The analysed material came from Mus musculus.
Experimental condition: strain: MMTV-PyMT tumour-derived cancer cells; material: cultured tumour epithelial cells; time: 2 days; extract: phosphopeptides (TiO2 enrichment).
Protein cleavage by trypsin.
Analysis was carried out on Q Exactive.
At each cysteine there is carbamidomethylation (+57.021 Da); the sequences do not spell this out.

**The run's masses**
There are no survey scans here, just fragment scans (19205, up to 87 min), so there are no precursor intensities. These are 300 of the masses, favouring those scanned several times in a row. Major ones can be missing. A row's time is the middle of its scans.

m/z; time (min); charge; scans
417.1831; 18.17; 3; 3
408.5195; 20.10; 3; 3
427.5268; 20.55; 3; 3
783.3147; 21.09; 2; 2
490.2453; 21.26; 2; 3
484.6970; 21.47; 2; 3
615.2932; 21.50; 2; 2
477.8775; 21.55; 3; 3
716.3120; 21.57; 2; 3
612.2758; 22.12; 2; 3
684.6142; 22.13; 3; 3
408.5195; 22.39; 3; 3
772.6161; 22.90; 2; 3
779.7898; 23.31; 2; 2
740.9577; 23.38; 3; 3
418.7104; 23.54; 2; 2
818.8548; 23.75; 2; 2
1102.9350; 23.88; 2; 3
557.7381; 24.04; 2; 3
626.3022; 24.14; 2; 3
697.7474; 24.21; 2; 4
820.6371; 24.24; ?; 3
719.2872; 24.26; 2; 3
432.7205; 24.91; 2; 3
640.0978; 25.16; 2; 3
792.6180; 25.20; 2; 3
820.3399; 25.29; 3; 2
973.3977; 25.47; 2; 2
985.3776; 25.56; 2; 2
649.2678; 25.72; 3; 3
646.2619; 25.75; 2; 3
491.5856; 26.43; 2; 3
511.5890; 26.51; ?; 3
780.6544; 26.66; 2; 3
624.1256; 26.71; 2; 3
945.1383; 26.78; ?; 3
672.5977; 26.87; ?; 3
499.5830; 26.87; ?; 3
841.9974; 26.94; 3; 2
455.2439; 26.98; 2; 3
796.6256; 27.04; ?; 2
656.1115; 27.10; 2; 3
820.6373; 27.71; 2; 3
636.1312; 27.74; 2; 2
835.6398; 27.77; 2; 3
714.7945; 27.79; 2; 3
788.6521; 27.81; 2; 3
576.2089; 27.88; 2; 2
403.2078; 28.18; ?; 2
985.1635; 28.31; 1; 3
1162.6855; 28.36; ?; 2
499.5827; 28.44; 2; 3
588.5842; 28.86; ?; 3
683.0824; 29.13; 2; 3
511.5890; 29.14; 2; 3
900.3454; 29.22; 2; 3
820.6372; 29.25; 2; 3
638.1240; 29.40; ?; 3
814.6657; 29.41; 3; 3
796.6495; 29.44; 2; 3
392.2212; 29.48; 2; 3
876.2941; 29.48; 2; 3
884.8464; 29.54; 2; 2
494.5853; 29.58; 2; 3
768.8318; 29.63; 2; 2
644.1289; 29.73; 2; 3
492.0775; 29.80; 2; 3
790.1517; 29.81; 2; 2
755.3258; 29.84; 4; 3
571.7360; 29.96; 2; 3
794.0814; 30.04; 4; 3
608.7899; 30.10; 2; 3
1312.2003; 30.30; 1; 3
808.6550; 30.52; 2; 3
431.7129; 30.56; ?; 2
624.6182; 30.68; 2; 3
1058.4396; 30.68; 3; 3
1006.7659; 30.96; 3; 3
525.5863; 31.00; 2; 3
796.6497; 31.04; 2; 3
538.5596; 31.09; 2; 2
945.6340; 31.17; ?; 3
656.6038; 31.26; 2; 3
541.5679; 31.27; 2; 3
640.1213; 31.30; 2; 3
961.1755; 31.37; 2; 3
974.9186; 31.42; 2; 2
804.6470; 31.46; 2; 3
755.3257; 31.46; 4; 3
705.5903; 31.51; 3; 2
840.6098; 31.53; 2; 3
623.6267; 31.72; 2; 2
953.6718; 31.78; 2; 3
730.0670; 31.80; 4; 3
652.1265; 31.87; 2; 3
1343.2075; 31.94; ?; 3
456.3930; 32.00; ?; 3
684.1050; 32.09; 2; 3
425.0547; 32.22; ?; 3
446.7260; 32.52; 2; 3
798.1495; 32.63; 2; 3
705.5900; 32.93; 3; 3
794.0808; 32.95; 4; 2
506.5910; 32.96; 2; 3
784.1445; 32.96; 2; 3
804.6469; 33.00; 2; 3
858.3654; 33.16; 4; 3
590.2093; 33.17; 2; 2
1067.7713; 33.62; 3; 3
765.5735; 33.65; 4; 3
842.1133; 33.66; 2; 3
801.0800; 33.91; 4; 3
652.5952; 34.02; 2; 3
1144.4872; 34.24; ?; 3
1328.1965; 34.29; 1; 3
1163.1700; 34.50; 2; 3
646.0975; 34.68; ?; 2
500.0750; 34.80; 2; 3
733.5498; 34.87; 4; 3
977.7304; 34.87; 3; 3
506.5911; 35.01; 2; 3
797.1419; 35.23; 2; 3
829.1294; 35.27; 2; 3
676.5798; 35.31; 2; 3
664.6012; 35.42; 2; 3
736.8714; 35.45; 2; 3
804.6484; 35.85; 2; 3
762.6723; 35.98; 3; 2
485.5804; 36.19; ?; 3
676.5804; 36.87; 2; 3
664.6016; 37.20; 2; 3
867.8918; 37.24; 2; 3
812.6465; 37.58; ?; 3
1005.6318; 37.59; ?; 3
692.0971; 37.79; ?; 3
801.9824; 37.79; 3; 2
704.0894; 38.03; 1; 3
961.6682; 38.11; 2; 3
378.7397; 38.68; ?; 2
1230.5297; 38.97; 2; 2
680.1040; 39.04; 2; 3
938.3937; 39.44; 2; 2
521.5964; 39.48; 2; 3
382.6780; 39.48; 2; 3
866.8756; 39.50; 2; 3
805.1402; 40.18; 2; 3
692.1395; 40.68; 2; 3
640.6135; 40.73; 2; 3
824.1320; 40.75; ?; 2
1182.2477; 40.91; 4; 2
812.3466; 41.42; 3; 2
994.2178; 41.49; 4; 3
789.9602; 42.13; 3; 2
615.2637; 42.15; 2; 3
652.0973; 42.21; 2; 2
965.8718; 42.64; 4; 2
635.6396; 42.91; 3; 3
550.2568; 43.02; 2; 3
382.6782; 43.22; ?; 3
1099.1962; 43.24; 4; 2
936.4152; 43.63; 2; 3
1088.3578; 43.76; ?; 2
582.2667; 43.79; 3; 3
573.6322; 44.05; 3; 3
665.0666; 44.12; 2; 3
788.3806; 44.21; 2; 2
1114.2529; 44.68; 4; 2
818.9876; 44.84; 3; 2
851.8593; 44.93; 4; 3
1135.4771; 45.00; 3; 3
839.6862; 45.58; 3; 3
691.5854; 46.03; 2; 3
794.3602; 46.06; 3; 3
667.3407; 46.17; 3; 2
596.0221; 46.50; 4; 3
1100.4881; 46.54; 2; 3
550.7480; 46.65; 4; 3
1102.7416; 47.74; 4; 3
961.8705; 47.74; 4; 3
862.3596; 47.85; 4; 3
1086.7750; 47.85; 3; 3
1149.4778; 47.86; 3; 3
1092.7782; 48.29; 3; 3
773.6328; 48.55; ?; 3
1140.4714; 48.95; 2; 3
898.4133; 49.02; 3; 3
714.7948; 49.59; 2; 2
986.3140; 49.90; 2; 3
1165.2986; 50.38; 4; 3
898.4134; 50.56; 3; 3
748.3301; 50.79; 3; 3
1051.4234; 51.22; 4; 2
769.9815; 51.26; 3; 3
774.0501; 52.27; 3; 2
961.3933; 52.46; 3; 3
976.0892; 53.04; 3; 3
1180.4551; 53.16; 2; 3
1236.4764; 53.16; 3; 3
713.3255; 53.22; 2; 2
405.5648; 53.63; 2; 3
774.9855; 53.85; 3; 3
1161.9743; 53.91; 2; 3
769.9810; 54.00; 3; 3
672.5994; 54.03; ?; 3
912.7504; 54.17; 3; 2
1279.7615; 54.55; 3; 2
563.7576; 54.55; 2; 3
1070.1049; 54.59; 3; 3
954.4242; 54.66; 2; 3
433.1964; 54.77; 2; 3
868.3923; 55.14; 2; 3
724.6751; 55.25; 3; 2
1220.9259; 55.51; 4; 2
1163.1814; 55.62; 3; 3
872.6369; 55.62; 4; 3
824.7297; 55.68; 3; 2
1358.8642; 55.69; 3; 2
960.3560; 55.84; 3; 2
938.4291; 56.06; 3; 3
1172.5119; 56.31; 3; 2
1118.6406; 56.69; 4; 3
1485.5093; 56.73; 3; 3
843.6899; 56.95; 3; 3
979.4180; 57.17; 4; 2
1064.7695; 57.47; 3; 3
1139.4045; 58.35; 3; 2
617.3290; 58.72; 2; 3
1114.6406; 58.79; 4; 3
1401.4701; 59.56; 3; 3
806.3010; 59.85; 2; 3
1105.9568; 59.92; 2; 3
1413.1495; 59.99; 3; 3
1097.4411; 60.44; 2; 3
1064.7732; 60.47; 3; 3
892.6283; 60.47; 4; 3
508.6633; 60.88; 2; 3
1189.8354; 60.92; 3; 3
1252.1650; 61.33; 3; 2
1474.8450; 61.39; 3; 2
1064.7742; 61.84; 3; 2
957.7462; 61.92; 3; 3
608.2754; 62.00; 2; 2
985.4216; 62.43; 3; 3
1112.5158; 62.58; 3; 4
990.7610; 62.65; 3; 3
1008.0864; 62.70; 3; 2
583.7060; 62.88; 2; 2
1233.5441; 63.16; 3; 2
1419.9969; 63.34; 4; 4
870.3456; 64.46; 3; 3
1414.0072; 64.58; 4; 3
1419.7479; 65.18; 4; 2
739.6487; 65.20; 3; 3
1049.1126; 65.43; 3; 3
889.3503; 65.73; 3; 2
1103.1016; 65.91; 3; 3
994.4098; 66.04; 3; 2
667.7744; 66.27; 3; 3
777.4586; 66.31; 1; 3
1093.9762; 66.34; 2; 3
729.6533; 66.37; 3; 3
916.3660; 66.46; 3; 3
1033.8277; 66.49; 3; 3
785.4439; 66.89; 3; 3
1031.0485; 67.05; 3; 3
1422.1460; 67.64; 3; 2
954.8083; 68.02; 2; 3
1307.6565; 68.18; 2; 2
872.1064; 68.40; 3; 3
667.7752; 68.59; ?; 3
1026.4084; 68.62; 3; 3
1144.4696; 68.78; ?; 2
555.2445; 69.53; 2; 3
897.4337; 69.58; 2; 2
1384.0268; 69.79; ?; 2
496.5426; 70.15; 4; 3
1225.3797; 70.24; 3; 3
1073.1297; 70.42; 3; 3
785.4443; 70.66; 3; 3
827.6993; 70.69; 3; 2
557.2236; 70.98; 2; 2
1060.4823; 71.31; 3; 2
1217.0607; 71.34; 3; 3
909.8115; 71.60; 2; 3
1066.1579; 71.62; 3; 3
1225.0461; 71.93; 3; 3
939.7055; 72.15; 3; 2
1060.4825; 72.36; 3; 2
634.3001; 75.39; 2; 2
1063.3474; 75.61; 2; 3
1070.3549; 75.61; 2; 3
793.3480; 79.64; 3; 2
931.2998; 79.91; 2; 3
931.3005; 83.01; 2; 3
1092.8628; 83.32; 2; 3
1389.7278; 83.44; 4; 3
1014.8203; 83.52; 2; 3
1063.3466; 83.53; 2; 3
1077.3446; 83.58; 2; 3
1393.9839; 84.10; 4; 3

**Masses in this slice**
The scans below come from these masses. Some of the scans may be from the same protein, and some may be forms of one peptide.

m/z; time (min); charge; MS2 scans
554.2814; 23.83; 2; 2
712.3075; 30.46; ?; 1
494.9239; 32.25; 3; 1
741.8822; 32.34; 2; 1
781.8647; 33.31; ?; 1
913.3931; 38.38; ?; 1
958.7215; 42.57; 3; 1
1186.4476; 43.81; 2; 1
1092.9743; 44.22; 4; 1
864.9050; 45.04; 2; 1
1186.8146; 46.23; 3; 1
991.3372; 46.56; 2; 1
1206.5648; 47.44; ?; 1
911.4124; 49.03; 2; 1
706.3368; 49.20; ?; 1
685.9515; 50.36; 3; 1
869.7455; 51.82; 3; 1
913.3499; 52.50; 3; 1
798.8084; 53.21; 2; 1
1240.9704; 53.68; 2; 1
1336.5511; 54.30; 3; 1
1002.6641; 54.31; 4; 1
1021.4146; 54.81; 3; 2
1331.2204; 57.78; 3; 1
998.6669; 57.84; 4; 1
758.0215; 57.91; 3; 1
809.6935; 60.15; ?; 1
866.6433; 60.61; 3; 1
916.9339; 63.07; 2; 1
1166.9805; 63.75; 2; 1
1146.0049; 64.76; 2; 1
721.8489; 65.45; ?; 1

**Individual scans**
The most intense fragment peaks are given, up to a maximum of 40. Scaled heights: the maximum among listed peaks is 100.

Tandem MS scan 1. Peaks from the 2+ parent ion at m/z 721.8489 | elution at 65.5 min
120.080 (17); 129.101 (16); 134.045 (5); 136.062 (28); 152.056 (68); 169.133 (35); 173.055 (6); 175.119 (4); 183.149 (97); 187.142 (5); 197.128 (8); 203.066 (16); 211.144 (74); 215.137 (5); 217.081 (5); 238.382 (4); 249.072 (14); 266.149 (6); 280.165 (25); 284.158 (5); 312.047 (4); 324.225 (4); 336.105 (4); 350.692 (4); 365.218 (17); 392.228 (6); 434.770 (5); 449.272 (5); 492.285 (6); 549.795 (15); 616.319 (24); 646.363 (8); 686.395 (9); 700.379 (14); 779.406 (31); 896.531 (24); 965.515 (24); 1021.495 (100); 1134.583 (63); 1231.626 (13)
Interpretation: LPIFSRLS[+79.9663]ISDD [fair, 80%] / LPIFS[+79.9663]RLSISDD [speculative, 15%]
The fragments leave the site open.
Protein: mRNA decay activator protein ZFP36L1 (Zfp36l1, P23950) (or a close relative)
Assigned peaks (first sequence): 120.080 = Imm-F; 134.045 = y1; 183.149 = a2; 203.066 = SD internal; 211.144 = b2; 249.072 = y2; 324.225 = b3; 336.105 = y3; 616.319 = y11-H3PO4^2+; 896.531 = b8-H3PO4; 1021.495 = y9-H3PO4; 1134.583 = y10-H3PO4; 1231.626 = y11-H3PO4

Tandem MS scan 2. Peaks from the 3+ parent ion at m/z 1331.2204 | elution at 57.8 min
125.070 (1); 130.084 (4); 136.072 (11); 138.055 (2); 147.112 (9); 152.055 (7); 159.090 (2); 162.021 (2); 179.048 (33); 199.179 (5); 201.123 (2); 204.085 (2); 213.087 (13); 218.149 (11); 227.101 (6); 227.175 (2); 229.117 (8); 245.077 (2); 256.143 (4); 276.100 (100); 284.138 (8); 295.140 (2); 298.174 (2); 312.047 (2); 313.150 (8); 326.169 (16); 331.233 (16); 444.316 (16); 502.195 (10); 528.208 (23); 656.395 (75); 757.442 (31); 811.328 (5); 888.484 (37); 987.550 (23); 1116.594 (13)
Interpretation: IDEPNT[+79.9663]PYHNM[+15.9949]IGDDEDAYSDSEGNEVMTPDILAK [tentative, 45%] / IDEPNTPYHNM[+15.9949]IGDDEDAYSDS[+79.9663]EGNEVMTPDILAK [speculative, 25%] / IDEPNTPYHNM[+15.9949]IGDDEDAYS[+79.9663]DSEGNEVMTPDILAK [speculative, 20%]
The fragments leave the site open.
Protein: Protein phosphatase inhibitor 2 (Ppp1r2, Q9DCL8)
Assigned peaks (first sequence): 130.084 = y1-NH3; 147.112 = y1; 199.179 = IL-CO internal; 201.123 = a2; 213.087 = PD internal; 218.149 = y2; 227.101 = EP internal; 227.175 = IL internal; 229.117 = b2; 245.077 = DE internal; 326.169 = PDI internal; 331.233 = y3; 444.316 = y4; 656.395 = y6; 757.442 = y7; 888.484 = y8; 987.550 = y9; 1116.594 = y10

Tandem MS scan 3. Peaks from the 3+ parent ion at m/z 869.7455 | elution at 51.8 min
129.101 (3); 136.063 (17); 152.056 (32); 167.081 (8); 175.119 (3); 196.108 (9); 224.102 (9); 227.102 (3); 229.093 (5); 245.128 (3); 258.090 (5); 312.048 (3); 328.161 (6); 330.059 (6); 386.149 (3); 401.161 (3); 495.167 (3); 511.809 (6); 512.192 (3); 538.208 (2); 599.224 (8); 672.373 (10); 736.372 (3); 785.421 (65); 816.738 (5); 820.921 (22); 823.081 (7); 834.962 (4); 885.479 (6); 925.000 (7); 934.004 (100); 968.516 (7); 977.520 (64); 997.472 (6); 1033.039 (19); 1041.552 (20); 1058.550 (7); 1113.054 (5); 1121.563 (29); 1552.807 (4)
Interpretation: TS[+79.9663]PCQSPTVPEYSAPSLPIRPSR [fair, 75%] / T[+79.9663]SPCQSPTVPEYSAPSLPIRPSR [speculative, 10%]
The fragments leave the site open.
Protein: Synaptojanin-1 (Synj1, D3Z656)
Assigned peaks (first sequence): 175.119 = y1; 227.102 = PE internal; 258.090 = PC internal; 386.149 = PCQ internal; 511.809 = y9^2+; 672.373 = y12^2+; 785.421 = y14^2+; 834.962 = y15^2+; 885.479 = y16^2+; 925.000 = y17-H2O^2+; 934.004 = y17^2+; 968.516 = y18-H2O^2+; 977.520 = y18^2+; 1033.039 = y19-NH3^2+; 1041.552 = y19^2+; 1113.054 = y20-NH3^2+; 1121.563 = y20^2+; 1552.807 = y14-NH3

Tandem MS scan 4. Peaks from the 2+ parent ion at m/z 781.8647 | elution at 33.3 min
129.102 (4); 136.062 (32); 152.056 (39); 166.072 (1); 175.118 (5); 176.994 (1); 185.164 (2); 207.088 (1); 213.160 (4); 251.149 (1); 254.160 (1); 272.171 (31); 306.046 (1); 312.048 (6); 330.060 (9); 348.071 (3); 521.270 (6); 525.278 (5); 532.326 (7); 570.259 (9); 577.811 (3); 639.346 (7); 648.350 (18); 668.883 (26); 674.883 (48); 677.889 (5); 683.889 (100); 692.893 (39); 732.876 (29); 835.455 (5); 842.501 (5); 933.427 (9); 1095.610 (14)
Interpretation: VLLHS[+79.9663]PGRPSS[+79.9663]PR [good, 85%] / VLLHS[+79.9663]PGRPS[+79.9663]SPR [speculative, 10%]
The fragments leave the site open.
Protein: PDZ and LIM domain protein 2 (Pdlim2, Q8R1G6)
Assigned peaks (first sequence): 175.118 = y1; 185.164 = a2; 213.160 = b2; 254.160 = y2-H2O; 272.171 = y2; 525.278 = y5-H3PO4; 532.326 = b5-H3PO4; 570.259 = y10-H3PO4^2+; 732.876 = prec-H3PO4^2+; 835.455 = y8-H3PO4; 842.501 = b8-H3PO4; 933.427 = y8

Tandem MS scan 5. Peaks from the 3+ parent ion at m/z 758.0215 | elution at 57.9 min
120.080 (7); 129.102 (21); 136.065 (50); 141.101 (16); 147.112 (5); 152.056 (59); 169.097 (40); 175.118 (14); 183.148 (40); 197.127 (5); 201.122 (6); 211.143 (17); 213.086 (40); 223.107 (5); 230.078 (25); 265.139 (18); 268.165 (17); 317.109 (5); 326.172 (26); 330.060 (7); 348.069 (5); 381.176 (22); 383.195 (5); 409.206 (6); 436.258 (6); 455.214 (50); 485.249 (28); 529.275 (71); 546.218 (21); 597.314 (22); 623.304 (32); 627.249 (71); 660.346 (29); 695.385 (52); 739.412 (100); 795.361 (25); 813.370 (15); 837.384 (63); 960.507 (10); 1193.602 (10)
Interpretation: DNSQTPAVPAPDLEPIPS[+79.9663]TSR [tentative, 50%] / DNSQTPAVPAPDLEPIPSTS[+79.9663]R [speculative, 30%] / DNSQTPAVPAPDLEPIPST[+79.9663]SR [speculative, 10%]
The fragments leave the site open.
Protein: Multiple PDZ domain protein (Mpdz, Q8VBX6)
Assigned peaks (first sequence): 141.101 = PA-CO internal; 169.097 = PA internal; 175.118 = y1; 183.148 = PI-CO internal; 197.127 = VP internal; 211.143 = PI internal; 213.086 = PD internal; 230.078 = b2; 265.139 = y5-H3PO4^2+; 268.165 = PAV internal; 317.109 = b3; 326.172 = PDL internal; 381.176 = PAPD internal; 436.258 = PAVPA internal; 455.214 = PDLE internal; 529.275 = y5-H3PO4; 546.218 = b5; 597.314 = y11-H3PO4^2+; 623.304 = PAPDLE internal; 627.249 = y5; 739.412 = y7-H3PO4; 795.361 = b8-H2O; 813.370 = b8; 837.384 = y7; 1193.602 = y11-H3PO4

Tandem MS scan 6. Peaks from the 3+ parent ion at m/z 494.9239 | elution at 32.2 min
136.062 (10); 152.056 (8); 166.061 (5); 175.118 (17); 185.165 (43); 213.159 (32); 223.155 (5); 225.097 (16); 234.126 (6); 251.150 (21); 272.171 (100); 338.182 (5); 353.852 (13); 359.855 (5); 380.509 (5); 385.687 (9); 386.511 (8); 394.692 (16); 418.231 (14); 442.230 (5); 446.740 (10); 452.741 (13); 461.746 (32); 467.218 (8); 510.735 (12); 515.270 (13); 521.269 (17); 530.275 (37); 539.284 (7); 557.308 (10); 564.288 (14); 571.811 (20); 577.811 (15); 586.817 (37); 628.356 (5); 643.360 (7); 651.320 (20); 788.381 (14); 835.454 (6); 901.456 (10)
Against scan 4, the neutral mass is about 79.96 Da lighter. Recurring here: that scan's b2, y1 and y2.
Interpretation: VLLHSPGRPSS[+79.9663]PR [good, 90%] / VLLHSPGRPS[+79.9663]SPR [speculative, 10%]
The fragments leave the site open.
Protein: PDZ and LIM domain protein 2 (Pdlim2, Q8R1G6)
Assigned peaks (first sequence): 175.118 = y1; 185.165 = a2; 213.159 = b2; 223.155 = LH-CO internal; 225.097 = HS internal; 251.150 = LH internal; 272.171 = y2; 338.182 = LHS internal; 386.511 = y10^3+; 418.231 = y8-H3PO4^2+; 461.746 = y9-H3PO4^2+; 467.218 = y8^2+; 510.735 = y9^2+; 530.275 = y10-H3PO4^2+; 557.308 = b11-H3PO4^2+; 586.817 = y11-H3PO4^2+; 643.360 = y12-H3PO4^2+; 835.454 = y8-H3PO4

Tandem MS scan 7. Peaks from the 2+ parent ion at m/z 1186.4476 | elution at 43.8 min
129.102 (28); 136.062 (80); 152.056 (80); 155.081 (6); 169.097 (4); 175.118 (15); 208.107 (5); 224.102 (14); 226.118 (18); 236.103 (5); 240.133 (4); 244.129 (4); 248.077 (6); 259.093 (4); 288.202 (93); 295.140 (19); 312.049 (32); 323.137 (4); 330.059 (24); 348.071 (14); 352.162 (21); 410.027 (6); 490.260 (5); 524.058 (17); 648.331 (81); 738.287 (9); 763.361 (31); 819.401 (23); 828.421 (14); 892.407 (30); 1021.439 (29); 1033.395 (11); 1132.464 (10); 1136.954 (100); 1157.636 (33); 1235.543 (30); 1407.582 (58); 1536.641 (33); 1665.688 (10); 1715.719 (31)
Interpretation: GPAGS[+79.9663]PCEEGDDVEEDGTSDLR [firm, 99%]
Protein: Zinc finger CCCH domain-containing protein 18 (Zc3h18, Q0P678)
Assigned peaks: 155.081 = b2; 169.097 = PA internal; 175.118 = y1; 208.107 = b3-H2O; 226.118 = b3; 259.093 = EE internal; 288.202 = y2; 352.162 = b5-H3PO4; 490.260 = y4; 648.331 = y6; 738.287 = b8-H3PO4; 763.361 = y7; 892.407 = y8; 1021.439 = y9; 1235.543 = y11; 1407.582 = y13; 1536.641 = y14; 1665.688 = y15

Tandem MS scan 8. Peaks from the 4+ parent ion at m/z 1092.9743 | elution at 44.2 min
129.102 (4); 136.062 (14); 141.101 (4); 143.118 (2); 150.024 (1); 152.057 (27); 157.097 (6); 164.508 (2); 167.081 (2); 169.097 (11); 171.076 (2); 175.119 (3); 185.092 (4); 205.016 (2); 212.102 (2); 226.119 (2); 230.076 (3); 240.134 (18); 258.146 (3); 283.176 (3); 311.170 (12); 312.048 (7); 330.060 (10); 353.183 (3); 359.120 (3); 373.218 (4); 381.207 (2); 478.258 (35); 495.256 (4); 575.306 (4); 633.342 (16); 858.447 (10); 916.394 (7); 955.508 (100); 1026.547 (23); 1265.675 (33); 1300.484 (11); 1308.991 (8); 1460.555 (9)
Interpretation: VKLDDDSEEDEESRECQESTSSVANPS[+79.9663]PAAAPPSVAVEEK [speculative, 15%] / VKLDDDSEEDEESRECQESTSS[+79.9663]VANPSPAAAPPSVAVEEK [speculative, 10%] / VKLDDDSEEDEESRECQES[+79.9663]TSSVANPSPAAAPPSVAVEEK [speculative, 10%] / VKLDDDSEEDEESRECQESTS[+79.9663]SVANPSPAAAPPSVAVEEK [speculative, 10%]
The fragments leave the site open.
Protein: Splicing factor, suppressor of white-apricot homolog (Sfswap, Q3USH5), if the peptide is right
Assigned peaks (first sequence): 129.102 = y1-H2O; 141.101 = PA-CO internal; 157.097 = PS-CO internal; 167.081 = PS-H2O internal; 169.097 = PA internal; 185.092 = PS internal; 212.102 = NP internal; 240.134 = PAA internal; 258.146 = y2-H2O; 311.170 = PAAA internal; 353.183 = APPS internal; 381.207 = y7^2+; 478.258 = y9^2+; 575.306 = y5; 633.342 = y13^2+; 858.447 = y8; 955.508 = y9; 1026.547 = y10; 1265.675 = y13

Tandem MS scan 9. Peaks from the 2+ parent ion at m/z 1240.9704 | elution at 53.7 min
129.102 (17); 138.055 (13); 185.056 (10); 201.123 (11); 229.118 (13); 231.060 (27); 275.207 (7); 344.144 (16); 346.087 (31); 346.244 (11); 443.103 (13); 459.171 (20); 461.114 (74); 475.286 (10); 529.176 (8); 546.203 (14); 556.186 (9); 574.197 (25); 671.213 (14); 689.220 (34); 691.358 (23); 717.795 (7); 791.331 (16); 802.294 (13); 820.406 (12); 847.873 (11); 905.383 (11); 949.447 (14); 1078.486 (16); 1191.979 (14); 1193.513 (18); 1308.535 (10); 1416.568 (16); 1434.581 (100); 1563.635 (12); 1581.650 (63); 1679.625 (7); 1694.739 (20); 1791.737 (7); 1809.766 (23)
Interpretation: DDDDIDLFGS[+79.9663]DDEEESEEAKK [firm, 99%]
Protein: Elongation factor 1-beta (Eef1b, O70251)
Assigned peaks: 129.102 = y1-H2O; 201.123 = DI-CO internal; 229.118 = DI internal; 231.060 = b2; 275.207 = y2; 344.144 = DDI internal; 346.087 = b3; 346.244 = y3; 443.103 = b4-H2O; 459.171 = DDDI internal; 461.114 = b4; 475.286 = y4; 546.203 = a5; 556.186 = b5-H2O; 574.197 = b5; 671.213 = b6-H2O; 689.220 = b6; 691.358 = y6; 717.795 = y13-H3PO4^2+; 791.331 = y14-H3PO4^2+; 820.406 = y7; 847.873 = y15-H3PO4^2+; 905.383 = y16-H3PO4^2+; 949.447 = y8; 1078.486 = y9; 1191.979 = prec-H3PO4^2+; 1193.513 = y10; 1308.535 = y11; 1434.581 = y13-H3PO4; 1581.650 = y14-H3PO4; 1679.625 = y14; 1694.739 = y15-H3PO4; 1809.766 = y16-H3PO4

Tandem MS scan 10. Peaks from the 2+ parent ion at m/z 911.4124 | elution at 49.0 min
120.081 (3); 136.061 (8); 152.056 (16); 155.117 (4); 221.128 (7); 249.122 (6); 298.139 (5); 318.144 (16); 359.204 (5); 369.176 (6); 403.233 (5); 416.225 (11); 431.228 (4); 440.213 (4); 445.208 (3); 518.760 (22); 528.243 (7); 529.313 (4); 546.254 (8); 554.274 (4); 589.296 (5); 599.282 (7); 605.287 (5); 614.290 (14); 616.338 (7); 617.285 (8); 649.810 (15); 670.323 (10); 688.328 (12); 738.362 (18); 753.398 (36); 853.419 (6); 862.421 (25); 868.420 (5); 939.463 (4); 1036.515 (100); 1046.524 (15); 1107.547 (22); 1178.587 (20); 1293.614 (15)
Interpretation: TFS[+79.9663]LDAAPADHSLGPSR [firm, 99%]
Protein: Rhotekin (Rtkn, Q8C6B2)
Assigned peaks: 120.081 = Imm-F; 221.128 = a2; 249.122 = b2; 318.144 = b3-H3PO4; 359.204 = y3; 416.225 = y4; 431.228 = b4-H3PO4; 518.760 = y10^2+; 529.313 = y5; 546.254 = b5-H3PO4; 554.274 = y11^2+; 616.338 = y6; 617.285 = b6-H3PO4; 688.328 = b7-H3PO4; 738.362 = y15-H3PO4^2+; 753.398 = y7; 862.421 = prec-H3PO4^2+; 868.420 = y8; 939.463 = y9; 1036.515 = y10; 1107.547 = y11; 1178.587 = y12; 1293.614 = y13

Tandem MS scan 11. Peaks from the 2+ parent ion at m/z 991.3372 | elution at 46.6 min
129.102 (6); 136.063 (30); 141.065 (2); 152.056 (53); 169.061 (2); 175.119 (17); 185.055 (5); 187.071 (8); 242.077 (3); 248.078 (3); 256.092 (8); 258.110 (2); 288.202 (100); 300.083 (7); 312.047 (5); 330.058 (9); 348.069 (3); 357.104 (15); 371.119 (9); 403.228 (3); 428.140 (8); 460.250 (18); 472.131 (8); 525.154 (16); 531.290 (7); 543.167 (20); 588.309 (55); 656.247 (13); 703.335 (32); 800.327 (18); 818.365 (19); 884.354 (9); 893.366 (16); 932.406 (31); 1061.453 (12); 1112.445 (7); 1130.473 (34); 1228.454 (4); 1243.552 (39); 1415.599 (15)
Interpretation: ADS[+79.9663]DGDLS[+79.9663]ENDDGAGDLR [firm, 99%]
Protein: A-kinase anchor protein 8 (Akap8, Q9DBR0)
Assigned peaks: 169.061 = b2-H2O; 175.119 = y1; 187.071 = b2; 256.092 = b3-H3PO4; 288.202 = y2; 371.119 = b4-H3PO4; 403.228 = y3; 428.140 = b5-H3PO4; 460.250 = y4; 531.290 = y5; 543.167 = b6-H3PO4; 588.309 = y6; 656.247 = b7-H3PO4; 703.335 = y7; 818.365 = y8; 932.406 = y9; 1061.453 = y10; 1130.473 = y11-H3PO4; 1228.454 = y11; 1243.552 = y12-H3PO4; 1415.599 = y14-H3PO4

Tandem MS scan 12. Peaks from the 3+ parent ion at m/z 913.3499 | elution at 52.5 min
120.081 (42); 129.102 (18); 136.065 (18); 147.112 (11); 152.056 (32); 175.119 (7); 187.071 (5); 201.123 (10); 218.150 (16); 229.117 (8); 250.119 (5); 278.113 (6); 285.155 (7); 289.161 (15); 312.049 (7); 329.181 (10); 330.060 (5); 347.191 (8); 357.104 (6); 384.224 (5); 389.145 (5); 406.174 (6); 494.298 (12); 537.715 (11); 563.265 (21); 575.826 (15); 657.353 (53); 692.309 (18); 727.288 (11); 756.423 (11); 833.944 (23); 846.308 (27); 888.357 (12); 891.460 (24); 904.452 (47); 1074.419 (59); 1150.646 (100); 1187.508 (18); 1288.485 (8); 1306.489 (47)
Interpretation: ADAKDDDDIDLFGS[+79.9663]DDEEESEEAK [good, 90%]
Protein: Elongation factor 1-beta (Eef1b, O70251)
Assigned peaks: 120.081 = Imm-F; 129.102 = y1-H2O; 147.112 = y1; 187.071 = b2; 201.123 = y2-NH3; 218.150 = y2; 229.117 = DI internal; 329.181 = y3-H2O; 347.191 = y3; 537.715 = b10^2+; 563.265 = y5; 692.309 = y6; 727.288 = y13-H3PO4^2+; 846.308 = b8; 1074.419 = b10; 1187.508 = b11; 1306.489 = y12-H3PO4

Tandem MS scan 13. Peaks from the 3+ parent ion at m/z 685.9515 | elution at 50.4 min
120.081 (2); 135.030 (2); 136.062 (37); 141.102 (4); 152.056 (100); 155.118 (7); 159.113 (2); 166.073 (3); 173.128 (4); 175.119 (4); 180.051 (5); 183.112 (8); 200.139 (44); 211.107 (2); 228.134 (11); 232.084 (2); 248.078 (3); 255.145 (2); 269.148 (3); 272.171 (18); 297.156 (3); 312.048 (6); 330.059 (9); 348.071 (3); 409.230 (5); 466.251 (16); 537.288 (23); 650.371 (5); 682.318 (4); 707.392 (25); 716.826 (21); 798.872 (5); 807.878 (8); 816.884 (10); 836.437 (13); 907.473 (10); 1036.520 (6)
Interpretation: NIS[+79.9663]LSS[+79.9663]EEEAEGLAGHPR [fair, 70%] / NISLS[+79.9663]S[+79.9663]EEEAEGLAGHPR [speculative, 20%] / NIS[+79.9663]LS[+79.9663]SEEEAEGLAGHPR [speculative, 10%]
The fragments leave the site open.
Protein: Rab-like protein 6 (Rabl6, Q5U3K5)
Assigned peaks (first sequence): 175.119 = y1; 200.139 = a2; 211.107 = b2-NH3; 228.134 = b2; 255.145 = y2-NH3; 269.148 = y5^2+; 272.171 = y2; 297.156 = b3-H3PO4; 409.230 = y3; 466.251 = y4; 537.288 = y5; 650.371 = y6; 682.318 = y13-H3PO4^2+; 707.392 = y7; 836.437 = y8; 907.473 = y9; 1036.520 = y10

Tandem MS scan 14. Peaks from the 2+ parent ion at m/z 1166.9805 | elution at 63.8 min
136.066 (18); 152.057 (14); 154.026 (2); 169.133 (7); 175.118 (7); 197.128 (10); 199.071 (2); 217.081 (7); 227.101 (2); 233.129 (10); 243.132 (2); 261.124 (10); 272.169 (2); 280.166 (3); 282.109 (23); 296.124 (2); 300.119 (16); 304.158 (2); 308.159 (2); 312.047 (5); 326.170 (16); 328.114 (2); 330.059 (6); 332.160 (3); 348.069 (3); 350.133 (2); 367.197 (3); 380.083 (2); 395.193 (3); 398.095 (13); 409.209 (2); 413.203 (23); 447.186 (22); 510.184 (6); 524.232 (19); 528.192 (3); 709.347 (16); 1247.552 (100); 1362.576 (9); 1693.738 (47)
Interpretation: DTT[+79.9663]LEPYADPYYDYEIER [good, 95%]
Protein: Zinc finger CCCH domain-containing protein 18 (Zc3h18, Q0P678)
Assigned peaks: 175.118 = y1; 199.071 = b2-H2O; 217.081 = b2; 227.101 = EP internal; 233.129 = PY-CO internal; 243.132 = LE internal; 261.124 = PY internal; 300.119 = b3-H3PO4; 304.158 = y2; 332.160 = PYA internal; 350.133 = YAD internal; 380.083 = b3-H2O; 398.095 = b3; 413.203 = b4-H3PO4; 447.186 = PYAD internal; 709.347 = y5; 1247.552 = y9; 1362.576 = y10; 1693.738 = y13

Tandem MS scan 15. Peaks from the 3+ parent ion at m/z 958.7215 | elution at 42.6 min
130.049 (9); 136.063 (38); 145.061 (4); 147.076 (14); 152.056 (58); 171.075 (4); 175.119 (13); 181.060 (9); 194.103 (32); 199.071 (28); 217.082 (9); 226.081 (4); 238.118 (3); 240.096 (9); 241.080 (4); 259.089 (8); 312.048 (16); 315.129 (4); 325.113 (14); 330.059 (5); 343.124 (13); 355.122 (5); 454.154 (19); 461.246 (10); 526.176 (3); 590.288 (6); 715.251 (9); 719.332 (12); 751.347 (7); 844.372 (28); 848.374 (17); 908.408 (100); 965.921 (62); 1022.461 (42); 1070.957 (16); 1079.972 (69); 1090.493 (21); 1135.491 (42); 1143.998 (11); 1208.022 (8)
Interpretation: ESGSEQDLDGAGERAS[+79.9663]DLEEEENATR [firm, 99%]
Protein: Zinc finger CCCH domain-containing protein 18 (Zc3h18, Q0P678)
Assigned peaks: 145.061 = SG internal; 175.119 = y1; 199.071 = b2-H2O; 217.082 = b2; 315.129 = ENA internal; 343.124 = b4-H2O; 461.246 = y4; 590.288 = y5; 715.251 = b7-H2O; 719.332 = y6; 751.347 = y13-H3PO4^2+; 844.372 = y15-H3PO4^2+; 848.374 = y7; 908.408 = y17-H3PO4^2+; 965.921 = y18-H3PO4^2+; 1022.461 = y19-H3PO4^2+; 1079.972 = y20-H3PO4^2+; 1090.493 = y9; 1143.998 = y21-H3PO4^2+

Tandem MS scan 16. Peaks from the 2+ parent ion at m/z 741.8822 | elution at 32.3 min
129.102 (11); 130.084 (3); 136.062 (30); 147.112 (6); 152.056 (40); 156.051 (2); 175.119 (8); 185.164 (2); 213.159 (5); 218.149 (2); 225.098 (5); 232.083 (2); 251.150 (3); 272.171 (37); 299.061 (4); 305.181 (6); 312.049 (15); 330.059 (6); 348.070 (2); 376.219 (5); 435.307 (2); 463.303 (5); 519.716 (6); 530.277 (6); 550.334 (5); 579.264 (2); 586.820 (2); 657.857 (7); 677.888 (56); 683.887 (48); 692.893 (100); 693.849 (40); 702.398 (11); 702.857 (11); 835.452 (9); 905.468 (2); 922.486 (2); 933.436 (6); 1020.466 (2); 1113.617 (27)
The same neutral mass as scan 6, at another charge and at about the same time. Shared peaks include scan 6's b2, y1 and y2.
Interpretation: VLLHSPGRPSS[+79.9663]PR [good, 95%]
Protein: PDZ and LIM domain protein 2 (Pdlim2, Q8R1G6)
Assigned peaks: 175.119 = y1; 185.164 = a2; 213.159 = b2; 225.098 = HS internal; 251.150 = LH internal; 272.171 = y2; 435.307 = a4; 463.303 = b4; 530.277 = y10-H3PO4^2+; 550.334 = b5; 579.264 = y10^2+; 586.820 = y11-H3PO4^2+; 692.893 = prec-H3PO4^2+; 835.452 = y8-H3PO4; 922.486 = y9-H3PO4; 933.436 = y8; 1020.466 = y9; 1113.617 = b11-H3PO4

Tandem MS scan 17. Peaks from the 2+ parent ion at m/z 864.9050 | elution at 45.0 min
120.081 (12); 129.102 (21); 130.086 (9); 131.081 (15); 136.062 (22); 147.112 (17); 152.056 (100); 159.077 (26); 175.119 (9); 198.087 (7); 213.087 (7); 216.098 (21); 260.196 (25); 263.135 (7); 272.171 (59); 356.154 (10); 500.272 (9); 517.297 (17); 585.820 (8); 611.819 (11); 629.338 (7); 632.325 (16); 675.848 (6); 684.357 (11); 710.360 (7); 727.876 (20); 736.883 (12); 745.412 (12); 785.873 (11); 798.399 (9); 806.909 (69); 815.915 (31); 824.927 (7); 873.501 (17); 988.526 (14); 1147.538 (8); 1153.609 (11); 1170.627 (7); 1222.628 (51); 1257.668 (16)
Interpretation: SASQSS[+79.9663]LDKLDQELK [good, 95%] / SASQS[+79.9663]SLDKLDQELK [speculative, 5%]
The fragments leave the site open.
Protein: C-Jun-amino-terminal kinase-interacting protein 4 (Spag9, Q58A65)
Assigned peaks (first sequence): 129.102 = y1-H2O; 130.086 = y1-NH3; 131.081 = a2; 147.112 = y1; 159.077 = b2; 260.196 = y2; 356.154 = b4-H2O; 500.272 = y4-NH3; 517.297 = y4; 585.820 = y10-H3PO4^2+; 629.338 = y11-H3PO4^2+; 632.325 = y5; 736.883 = y13-H3PO4^2+; 745.412 = y6; 785.873 = y13^2+; 815.915 = prec-H3PO4^2+; 873.501 = y7; 988.526 = y8; 1170.627 = y10-H3PO4; 1257.668 = y11-H3PO4

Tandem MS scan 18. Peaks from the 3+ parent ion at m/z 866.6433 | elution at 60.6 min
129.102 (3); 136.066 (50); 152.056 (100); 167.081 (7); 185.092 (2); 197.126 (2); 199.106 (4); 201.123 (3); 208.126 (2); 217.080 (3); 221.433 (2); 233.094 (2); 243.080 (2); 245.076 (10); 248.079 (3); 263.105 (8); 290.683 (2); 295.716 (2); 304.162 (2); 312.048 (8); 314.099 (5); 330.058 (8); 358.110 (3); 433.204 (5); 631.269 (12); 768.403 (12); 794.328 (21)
Interpretation: not identified

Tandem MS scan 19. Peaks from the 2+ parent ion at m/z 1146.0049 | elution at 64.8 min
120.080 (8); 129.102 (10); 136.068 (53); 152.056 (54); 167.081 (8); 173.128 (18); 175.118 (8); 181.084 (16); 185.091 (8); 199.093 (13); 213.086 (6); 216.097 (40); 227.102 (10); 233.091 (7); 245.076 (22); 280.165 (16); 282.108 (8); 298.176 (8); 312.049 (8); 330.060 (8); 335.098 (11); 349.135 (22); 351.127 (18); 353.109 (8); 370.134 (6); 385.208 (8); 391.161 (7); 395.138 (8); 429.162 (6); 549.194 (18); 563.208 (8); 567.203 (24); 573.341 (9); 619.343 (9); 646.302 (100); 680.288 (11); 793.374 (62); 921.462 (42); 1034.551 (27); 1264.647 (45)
Interpretation: SGSSS[+79.9663]PDSEITELKFPSISQD [tentative, 60%] / SGSS[+79.9663]SPDSEITELKFPSISQD [speculative, 15%] / SGSSSPDS[+79.9663]EITELKFPSISQD [speculative, 10%]
The fragments leave the site open.
Protein: CTP synthase 1 (Ctps1, P70698)
Assigned peaks (first sequence): 120.080 = Imm-F; 167.081 = PS-H2O internal; 185.091 = PS internal; 213.086 = PD internal; 216.097 = SQ internal; 245.076 = y2-NH3; 280.165 = PSI-H2O internal; 298.176 = PSI internal; 349.135 = y3; 385.208 = PSIS internal; 429.162 = PDSE internal; 646.302 = y6; 793.374 = y7; 921.462 = y8; 1034.551 = y9; 1264.647 = y11

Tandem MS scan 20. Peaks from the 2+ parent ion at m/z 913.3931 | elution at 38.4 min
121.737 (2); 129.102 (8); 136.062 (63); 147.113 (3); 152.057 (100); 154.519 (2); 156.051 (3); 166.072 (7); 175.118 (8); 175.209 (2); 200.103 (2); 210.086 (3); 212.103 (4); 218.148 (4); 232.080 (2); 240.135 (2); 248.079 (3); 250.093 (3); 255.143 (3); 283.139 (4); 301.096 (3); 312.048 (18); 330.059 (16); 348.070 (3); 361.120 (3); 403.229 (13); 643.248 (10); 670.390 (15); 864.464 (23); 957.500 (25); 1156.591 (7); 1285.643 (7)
Interpretation: AAS[+79.9663]ACEAQGTEGPLGQAK [firm, 99%]
Protein: Unconventional myosin-IXa (Myo9a, Q8C170)
Assigned peaks: 129.102 = y1-H2O; 147.113 = y1; 212.103 = b3-H3PO4; 218.148 = y2; 283.139 = b4-H3PO4; 361.120 = ACE internal; 403.229 = y4; 643.248 = b7-H3PO4; 670.390 = y7; 957.500 = y10; 1156.591 = y12; 1285.643 = y13

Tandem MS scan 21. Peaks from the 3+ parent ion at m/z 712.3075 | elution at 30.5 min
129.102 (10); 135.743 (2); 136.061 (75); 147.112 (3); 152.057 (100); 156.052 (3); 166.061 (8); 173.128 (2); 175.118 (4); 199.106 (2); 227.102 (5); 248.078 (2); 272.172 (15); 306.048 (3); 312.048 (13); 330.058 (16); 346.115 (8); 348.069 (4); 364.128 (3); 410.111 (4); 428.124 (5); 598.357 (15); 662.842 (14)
Interpretation: no peptide assigned

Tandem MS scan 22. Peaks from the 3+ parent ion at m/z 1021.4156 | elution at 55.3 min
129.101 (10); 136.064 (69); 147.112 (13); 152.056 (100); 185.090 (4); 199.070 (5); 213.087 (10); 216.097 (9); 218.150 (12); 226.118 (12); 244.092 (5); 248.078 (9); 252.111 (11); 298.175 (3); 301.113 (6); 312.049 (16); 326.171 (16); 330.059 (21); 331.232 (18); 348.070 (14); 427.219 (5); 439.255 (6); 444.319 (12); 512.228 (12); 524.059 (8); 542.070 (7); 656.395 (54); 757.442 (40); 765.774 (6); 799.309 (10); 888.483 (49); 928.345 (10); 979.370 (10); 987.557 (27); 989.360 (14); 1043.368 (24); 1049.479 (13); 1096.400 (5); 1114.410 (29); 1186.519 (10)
Interpretation: HNM[+15.9949]IGDDEDAYSDS[+79.9663]EGNEVMTPDILAK [tentative, 55%] / HNM[+15.9949]IGDDEDAYS[+79.9663]DSEGNEVMTPDILAK [tentative, 45%]
The fragments leave the site open.
Protein: Protein phosphatase inhibitor 2 (Ppp1r2, Q9DCL8)
Assigned peaks (first sequence): 129.101 = y1-H2O; 147.112 = y1; 185.090 = PD-CO internal; 213.087 = PD internal; 216.097 = NE-CO internal; 218.150 = y2; 244.092 = NE internal; 252.111 = b2; 301.113 = EGN internal; 326.171 = PDI internal; 331.232 = y3; 427.219 = TPDI internal; 439.255 = PDIL internal; 444.319 = y4; 512.228 = b4; 656.395 = y6; 757.442 = y7; 799.309 = b7; 888.483 = y8; 928.345 = b8; 979.370 = b9-CH4SO; 987.557 = y9; 989.360 = b18-H3PO4^2+; 1043.368 = b9; 1096.400 = b10-H2O; 1114.410 = b10

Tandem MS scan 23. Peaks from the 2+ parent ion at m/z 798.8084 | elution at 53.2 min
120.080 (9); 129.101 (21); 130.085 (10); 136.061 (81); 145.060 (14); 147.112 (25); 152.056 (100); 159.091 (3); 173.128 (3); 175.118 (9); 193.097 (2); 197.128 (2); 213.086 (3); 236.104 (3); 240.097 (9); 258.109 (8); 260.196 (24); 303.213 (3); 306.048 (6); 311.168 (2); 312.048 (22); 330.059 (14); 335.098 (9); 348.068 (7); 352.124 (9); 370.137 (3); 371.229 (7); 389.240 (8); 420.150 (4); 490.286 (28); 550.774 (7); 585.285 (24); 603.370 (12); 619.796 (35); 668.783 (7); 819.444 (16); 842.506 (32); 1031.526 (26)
Interpretation: SGS[+79.9663]SS[+79.9663]PDSEITELK [tentative, 50%] / SGSS[+79.9663]S[+79.9663]PDSEITELK [tentative, 40%] / S[+79.9663]GSSS[+79.9663]PDSEITELK [speculative, 5%]
The fragments leave the site open.
Protein: CTP synthase 1 (Ctps1, P70698)
Assigned peaks (first sequence): 129.101 = y1-H2O; 130.085 = y1-NH3; 145.060 = b2; 147.112 = y1; 260.196 = y2; 371.229 = y3-H2O; 389.240 = y3; 490.286 = y4; 550.774 = y10-H3PO4^2+; 603.370 = y5; 819.444 = y7; 1031.526 = y9

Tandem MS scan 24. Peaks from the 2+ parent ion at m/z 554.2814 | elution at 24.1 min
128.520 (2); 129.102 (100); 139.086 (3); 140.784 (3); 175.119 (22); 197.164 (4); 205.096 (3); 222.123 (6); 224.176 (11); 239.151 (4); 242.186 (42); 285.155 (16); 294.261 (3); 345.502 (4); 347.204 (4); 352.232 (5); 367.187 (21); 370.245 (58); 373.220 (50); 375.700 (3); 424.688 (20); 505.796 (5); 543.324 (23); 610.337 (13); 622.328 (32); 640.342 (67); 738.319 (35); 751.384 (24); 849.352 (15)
Interpretation: LKQPST[+79.9663]PTR [fair, 70%] / LKQPS[+79.9663]TPTR [speculative, 25%]
The fragments leave the site open.
Protein: Dual specificity mitogen-activated protein kinase kinase 2 (Map2k2, Q63932)
Assigned peaks (first sequence): 175.119 = y1; 224.176 = b2-H2O; 242.186 = b2; 352.232 = b3-H2O; 370.245 = b3; 373.220 = y3; 424.688 = y7-H2O^2+; 640.342 = y6-H3PO4; 738.319 = y6; 849.352 = y7-NH3

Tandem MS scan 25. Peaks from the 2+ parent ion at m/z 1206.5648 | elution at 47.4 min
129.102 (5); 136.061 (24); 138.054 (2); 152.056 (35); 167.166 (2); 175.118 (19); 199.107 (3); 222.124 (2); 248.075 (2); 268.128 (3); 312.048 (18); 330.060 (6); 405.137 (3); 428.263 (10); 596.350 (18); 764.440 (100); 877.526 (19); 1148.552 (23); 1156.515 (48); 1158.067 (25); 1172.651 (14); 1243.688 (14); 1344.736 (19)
Interpretation: S[+79.9663]PTM[+15.9949]EQAVQTASAHLPAPAPVGR [fair, 75%] / SPT[+79.9663]M[+15.9949]EQAVQTASAHLPAPAPVGR [speculative, 15%]
The fragments leave the site open.
Protein: Protein LSM14 homolog A (Lsm14a, Q8K2F8)
Assigned peaks (first sequence): 175.118 = y1; 199.107 = PT internal; 268.128 = b3-H3PO4; 428.263 = y4; 596.350 = y6; 764.440 = y8; 877.526 = y9; 1172.651 = y12; 1243.688 = y13; 1344.736 = y14

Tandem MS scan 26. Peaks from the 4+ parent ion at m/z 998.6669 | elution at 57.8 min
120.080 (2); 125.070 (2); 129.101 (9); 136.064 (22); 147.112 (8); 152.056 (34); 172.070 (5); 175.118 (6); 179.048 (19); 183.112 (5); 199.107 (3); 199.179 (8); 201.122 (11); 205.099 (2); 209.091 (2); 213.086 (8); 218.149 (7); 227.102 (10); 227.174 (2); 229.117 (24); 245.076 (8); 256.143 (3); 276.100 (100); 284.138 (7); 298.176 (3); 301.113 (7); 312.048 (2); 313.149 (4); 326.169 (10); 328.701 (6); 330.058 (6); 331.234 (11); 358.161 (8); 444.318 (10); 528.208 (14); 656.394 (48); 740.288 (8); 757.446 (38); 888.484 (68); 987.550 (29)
Interpretation: IDEPNT[+79.9663]PYHNM[+15.9949]IGDDEDAYSDSEGNEVMTPDILAK [tentative, 60%] / IDEPNTPYHNM[+15.9949]IGDDEDAYSDS[+79.9663]EGNEVMTPDILAK [speculative, 15%] / IDEPNTPYHNM[+15.9949]IGDDEDAYS[+79.9663]DSEGNEVMTPDILAK [speculative, 10%]
The fragments leave the site open.
Protein: Protein phosphatase inhibitor 2 (Ppp1r2, Q9DCL8)
Assigned peaks (first sequence): 129.101 = y1-H2O; 147.112 = y1; 172.070 = GN internal; 199.107 = TP internal; 199.179 = IL-CO internal; 201.122 = a2; 209.091 = EP-H2O internal; 213.086 = PD internal; 218.149 = y2; 227.102 = EP internal; 227.174 = IL internal; 229.117 = b2; 245.076 = DE internal; 301.113 = EGN internal; 326.169 = PDI internal; 328.701 = y6^2+; 331.234 = y3; 358.161 = b3; 444.318 = y4; 656.394 = y6; 757.446 = y7; 888.484 = y8; 987.550 = y9

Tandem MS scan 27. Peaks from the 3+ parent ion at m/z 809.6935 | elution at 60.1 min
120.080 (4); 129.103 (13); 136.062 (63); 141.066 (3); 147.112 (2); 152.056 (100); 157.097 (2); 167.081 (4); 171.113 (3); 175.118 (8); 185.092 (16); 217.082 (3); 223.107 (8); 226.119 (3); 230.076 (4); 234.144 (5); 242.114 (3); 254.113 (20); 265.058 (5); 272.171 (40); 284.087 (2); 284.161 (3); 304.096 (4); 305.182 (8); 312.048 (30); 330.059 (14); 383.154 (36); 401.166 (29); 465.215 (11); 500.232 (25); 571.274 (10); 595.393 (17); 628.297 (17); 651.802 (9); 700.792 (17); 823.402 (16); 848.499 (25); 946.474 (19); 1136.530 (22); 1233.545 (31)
Interpretation: [+42.0106]-AASEVAGLGAGTPS[+79.9663]PSESSALCASK [firm, 98%]
Protein: RING finger protein 214 (Rnf214, Q8BFU3)
Assigned peaks: 129.103 = y1-H2O; 147.112 = y1; 157.097 = a2; 167.081 = b2-H2O; 185.092 = b2; 234.144 = y2; 254.113 = b3-H2O; 305.182 = y3; 383.154 = b4-H2O; 401.166 = b4; 465.215 = y4; 500.232 = b5; 571.274 = b6; 628.297 = b7; 651.802 = y13-H3PO4^2+; 700.792 = y13^2+; 823.402 = y8; 1136.530 = y11

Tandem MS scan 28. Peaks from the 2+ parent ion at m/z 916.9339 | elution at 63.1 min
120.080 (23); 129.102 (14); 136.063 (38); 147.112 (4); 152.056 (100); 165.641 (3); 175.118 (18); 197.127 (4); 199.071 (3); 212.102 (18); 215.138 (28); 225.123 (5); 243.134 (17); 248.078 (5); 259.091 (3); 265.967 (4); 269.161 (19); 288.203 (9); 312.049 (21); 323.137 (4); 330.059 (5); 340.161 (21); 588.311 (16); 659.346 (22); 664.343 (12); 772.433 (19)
Interpretation: no reliable match

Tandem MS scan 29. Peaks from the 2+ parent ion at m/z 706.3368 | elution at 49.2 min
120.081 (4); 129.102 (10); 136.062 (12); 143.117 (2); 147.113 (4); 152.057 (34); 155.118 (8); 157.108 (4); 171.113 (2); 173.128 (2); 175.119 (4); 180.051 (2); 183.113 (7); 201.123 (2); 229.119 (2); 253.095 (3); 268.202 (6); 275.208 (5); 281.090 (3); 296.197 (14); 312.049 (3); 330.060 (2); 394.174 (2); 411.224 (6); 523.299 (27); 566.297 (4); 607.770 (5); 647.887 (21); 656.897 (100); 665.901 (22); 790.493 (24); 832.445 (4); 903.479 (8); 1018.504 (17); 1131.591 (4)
Interpretation: T[+79.9663]VLLSTKS[+79.9663]M[+15.9949]KK [speculative, 35%] / T[+79.9663]VLLS[+79.9663]TKSM[+15.9949]KK [speculative, 20%] / T[+79.9663]VLLST[+79.9663]KSM[+15.9949]KK [speculative, 15%]
The fragments leave the site open.
Protein: E3 ubiquitin-protein ligase MSL2 (Msl2, Q69ZF8), if the peptide is right
Assigned peaks (first sequence): 129.102 = y1-H2O; 147.113 = y1; 183.113 = b2-H3PO4; 253.095 = a2; 275.208 = y2; 281.090 = b2; 296.197 = b3-H3PO4; 394.174 = b3; 566.297 = y9^2+; 1018.504 = y8; 1131.591 = y9

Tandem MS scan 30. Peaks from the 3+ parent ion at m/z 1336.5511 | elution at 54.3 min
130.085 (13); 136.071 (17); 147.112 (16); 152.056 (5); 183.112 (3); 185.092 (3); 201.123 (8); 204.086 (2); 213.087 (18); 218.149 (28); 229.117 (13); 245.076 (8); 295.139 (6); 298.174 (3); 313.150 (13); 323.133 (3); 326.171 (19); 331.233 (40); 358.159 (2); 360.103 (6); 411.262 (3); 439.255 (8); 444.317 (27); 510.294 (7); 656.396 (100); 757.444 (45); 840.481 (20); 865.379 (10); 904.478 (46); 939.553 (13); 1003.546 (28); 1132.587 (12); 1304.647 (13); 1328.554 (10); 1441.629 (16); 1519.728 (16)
Interpretation: IDEPNTPYHNM[+15.9949]IGDDEDAYS[+79.9663]DSEGNEVM[+15.9949]TPDILAK [tentative, 60%] / IDEPNTPYHNM[+15.9949]IGDDEDAYSDS[+79.9663]EGNEVM[+15.9949]TPDILAK [speculative, 20%]
The fragments leave the site open.
Protein: Protein phosphatase inhibitor 2 (Ppp1r2, Q9DCL8), if the peptide is right
Assigned peaks (first sequence): 130.085 = y1-NH3; 147.112 = y1; 185.092 = PD-CO internal; 201.123 = a2; 213.087 = PD internal; 218.149 = y2; 229.117 = b2; 245.076 = DE internal; 295.139 = PNT-H2O internal; 313.150 = PNT internal; 326.171 = PDI internal; 331.233 = y3; 358.159 = b3; 360.103 = DDE internal; 439.255 = PDIL internal; 444.317 = y4; 510.294 = PDILA internal; 656.396 = y6; 757.444 = y7; 840.481 = y8-CH4SO; 904.478 = y8; 939.553 = y9-CH4SO; 1003.546 = y9; 1132.587 = y10; 1328.554 = b11; 1441.629 = b12; 1519.728 = y14

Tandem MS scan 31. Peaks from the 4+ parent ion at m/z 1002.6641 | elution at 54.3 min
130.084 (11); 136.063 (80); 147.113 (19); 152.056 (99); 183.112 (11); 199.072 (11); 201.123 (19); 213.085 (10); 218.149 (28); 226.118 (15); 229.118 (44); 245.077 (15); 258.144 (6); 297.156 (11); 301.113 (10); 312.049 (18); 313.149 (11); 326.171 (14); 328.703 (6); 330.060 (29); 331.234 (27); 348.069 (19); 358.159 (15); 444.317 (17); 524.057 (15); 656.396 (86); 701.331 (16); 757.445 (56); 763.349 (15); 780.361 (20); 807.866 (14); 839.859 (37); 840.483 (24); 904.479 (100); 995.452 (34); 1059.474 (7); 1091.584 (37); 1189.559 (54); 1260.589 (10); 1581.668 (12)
Interpretation: IDEPNT[+79.9663]PYHNM[+15.9949]IGDDEDAYSDSEGNEVM[+15.9949]TPDILAK [tentative, 60%] / IDEPNTPYHNM[+15.9949]IGDDEDAYSDS[+79.9663]EGNEVM[+15.9949]TPDILAK [speculative, 10%] / IDEPNTPYHNM[+15.9949]IGDDEDAYS[+79.9663]DSEGNEVM[+15.9949]TPDILAK [speculative, 10%]
The fragments leave the site open.
Protein: Protein phosphatase inhibitor 2 (Ppp1r2, Q9DCL8), if the peptide is right
Assigned peaks (first sequence): 130.084 = y1-NH3; 147.113 = y1; 201.123 = a2; 218.149 = y2; 229.118 = b2; 301.113 = EGN internal; 326.171 = PDI internal; 328.703 = y6^2+; 331.234 = y3; 358.159 = b3; 444.317 = y4; 656.396 = y6; 757.445 = y7; 840.483 = y8-CH4SO; 904.479 = y8

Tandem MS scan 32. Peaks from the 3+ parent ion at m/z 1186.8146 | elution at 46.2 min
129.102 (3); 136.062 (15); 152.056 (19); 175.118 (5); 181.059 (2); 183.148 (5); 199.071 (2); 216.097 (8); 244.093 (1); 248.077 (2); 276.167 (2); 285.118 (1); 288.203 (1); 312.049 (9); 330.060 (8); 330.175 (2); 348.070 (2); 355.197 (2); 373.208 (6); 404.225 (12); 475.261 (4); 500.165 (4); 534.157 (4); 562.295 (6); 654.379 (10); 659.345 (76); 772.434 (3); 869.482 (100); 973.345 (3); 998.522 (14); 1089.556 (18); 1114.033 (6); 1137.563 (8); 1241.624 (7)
Interpretation: SQS[+79.9663]ELDDQHDYDSVASDEDTDQEPLPSAGATR [tentative, 40%] / SQSELDDQHDYDS[+79.9663]VASDEDTDQEPLPSAGATR [speculative, 20%] / SQSELDDQHDYDSVAS[+79.9663]DEDTDQEPLPSAGATR [speculative, 20%] / SQSELDDQHDYDSVASDEDT[+79.9663]DQEPLPSAGATR [speculative, 5%]
The fragments leave the site open.
Protein: ARF GTPase-activating protein GIT1 (Git1, Q68FF6)
Assigned peaks (first sequence): 175.118 = y1; 199.071 = b2-NH3; 216.097 = b2; 244.093 = DQ internal; 276.167 = y2; 285.118 = b3-H3PO4; 330.175 = y7^2+; 404.225 = y4; 475.261 = y5; 562.295 = y6; 659.345 = y7; 772.434 = y8; 869.482 = y9; 998.522 = y10; 1241.624 = y12

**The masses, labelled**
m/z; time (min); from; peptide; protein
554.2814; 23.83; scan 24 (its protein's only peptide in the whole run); LKQPST[+79.9663]PTR (site uncertain); Map2k2 (rests on one peptide)
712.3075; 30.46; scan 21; unlabelled; -
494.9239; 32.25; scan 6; VLLHSPGRPSS[+79.9663]PR (site uncertain); Pdlim2
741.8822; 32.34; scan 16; VLLHSPGRPSS[+79.9663]PR; Pdlim2
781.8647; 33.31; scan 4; VLLHS[+79.9663]PGRPSS[+79.9663]PR (site uncertain); Pdlim2
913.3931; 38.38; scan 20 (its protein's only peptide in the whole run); AAS[+79.9663]ACEAQGTEGPLGQAK; Myo9a (rests on one peptide)
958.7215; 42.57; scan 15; ESGSEQDLDGAGERAS[+79.9663]DLEEEENATR; Zc3h18
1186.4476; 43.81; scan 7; GPAGS[+79.9663]PCEEGDDVEEDGTSDLR; Zc3h18
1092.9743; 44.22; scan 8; VKLDDDSEEDEESRECQESTSSVANPS[+79.9663]PAAAPPSVAVEEK (only a guess); Sfswap, if the peptide is right
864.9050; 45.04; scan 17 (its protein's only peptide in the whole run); SASQSS[+79.9663]LDKLDQELK (site uncertain); Spag9 (rests on one peptide)
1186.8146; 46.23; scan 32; SQS[+79.9663]ELDDQHDYDSVASDEDTDQEPLPSAGATR (site uncertain); Git1
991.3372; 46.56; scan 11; ADS[+79.9663]DGDLS[+79.9663]ENDDGAGDLR; Akap8
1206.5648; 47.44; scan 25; S[+79.9663]PTM[+15.9949]EQAVQTASAHLPAPAPVGR (site uncertain); Lsm14a
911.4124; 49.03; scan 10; TFS[+79.9663]LDAAPADHSLGPSR; Rtkn
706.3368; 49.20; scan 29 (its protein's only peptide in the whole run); T[+79.9663]VLLSTKS[+79.9663]M[+15.9949]KK (only a guess); Msl2, if the peptide is right (rests on one peptide)
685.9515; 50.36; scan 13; NIS[+79.9663]LSS[+79.9663]EEEAEGLAGHPR (site uncertain); Rabl6
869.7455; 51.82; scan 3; TS[+79.9663]PCQSPTVPEYSAPSLPIRPSR (site uncertain); Synj1
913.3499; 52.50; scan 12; ADAKDDDDIDLFGS[+79.9663]DDEEESEEAK; Eef1b
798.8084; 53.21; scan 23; SGS[+79.9663]SS[+79.9663]PDSEITELK (site uncertain); Ctps1
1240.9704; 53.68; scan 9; DDDDIDLFGS[+79.9663]DDEEESEEAKK; Eef1b
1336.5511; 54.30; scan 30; IDEPNTPYHNM[+15.9949]IGDDEDAYS[+79.9663]DSEGNEVM[+15.9949]TPDILAK (uncertain); Ppp1r2, if the peptide is right
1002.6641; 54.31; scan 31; IDEPNT[+79.9663]PYHNM[+15.9949]IGDDEDAYSDSEGNEVM[+15.9949]TPDILAK (uncertain); Ppp1r2, if the peptide is right
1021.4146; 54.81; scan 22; HNM[+15.9949]IGDDEDAYSDS[+79.9663]EGNEVMTPDILAK (site uncertain); Ppp1r2
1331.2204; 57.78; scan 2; IDEPNT[+79.9663]PYHNM[+15.9949]IGDDEDAYSDSEGNEVMTPDILAK (site uncertain); Ppp1r2
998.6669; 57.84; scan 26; IDEPNT[+79.9663]PYHNM[+15.9949]IGDDEDAYSDSEGNEVMTPDILAK (site uncertain); Ppp1r2
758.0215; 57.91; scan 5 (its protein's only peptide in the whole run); DNSQTPAVPAPDLEPIPS[+79.9663]TSR (site uncertain); Mpdz (rests on one peptide)
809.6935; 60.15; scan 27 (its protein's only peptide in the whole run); [+42.0106]-AASEVAGLGAGTPS[+79.9663]PSESSALCASK; Rnf214 (rests on one peptide)
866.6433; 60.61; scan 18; unlabelled; -
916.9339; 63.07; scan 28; unlabelled; -
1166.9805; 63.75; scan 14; DTT[+79.9663]LEPYADPYYDYEIER; Zc3h18
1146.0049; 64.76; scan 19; SGSSS[+79.9663]PDSEITELKFPSISQD (site uncertain); Ctps1
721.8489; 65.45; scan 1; LPIFSRLS[+79.9663]ISDD (site uncertain); Zfp36l1 (or a close relative)

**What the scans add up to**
- Scans 2, 22 and 26: 2 peptides of Protein phosphatase inhibitor 2 (Ppp1r2, Q9DCL8). These scans cover residues 69-103 of its 206 residues. Scans 30 and 31 may belong here too.
- Scans 7, 14 and 15: 3 peptides of Zinc finger CCCH domain-containing protein 18 (Zc3h18, Q0P678). These scans cover residues 30-55, 88-109 and 357-374 of its 948 residues.
- Scans 9 and 12: 2 peptides of Elongation factor 1-beta (Eef1b, O70251). These scans cover residues 93-117 of its 225 residues.
- Scans 19 and 23: 2 peptides of CTP synthase 1 (Ctps1, P70698). These scans cover residues 571-591 of its 591 residues.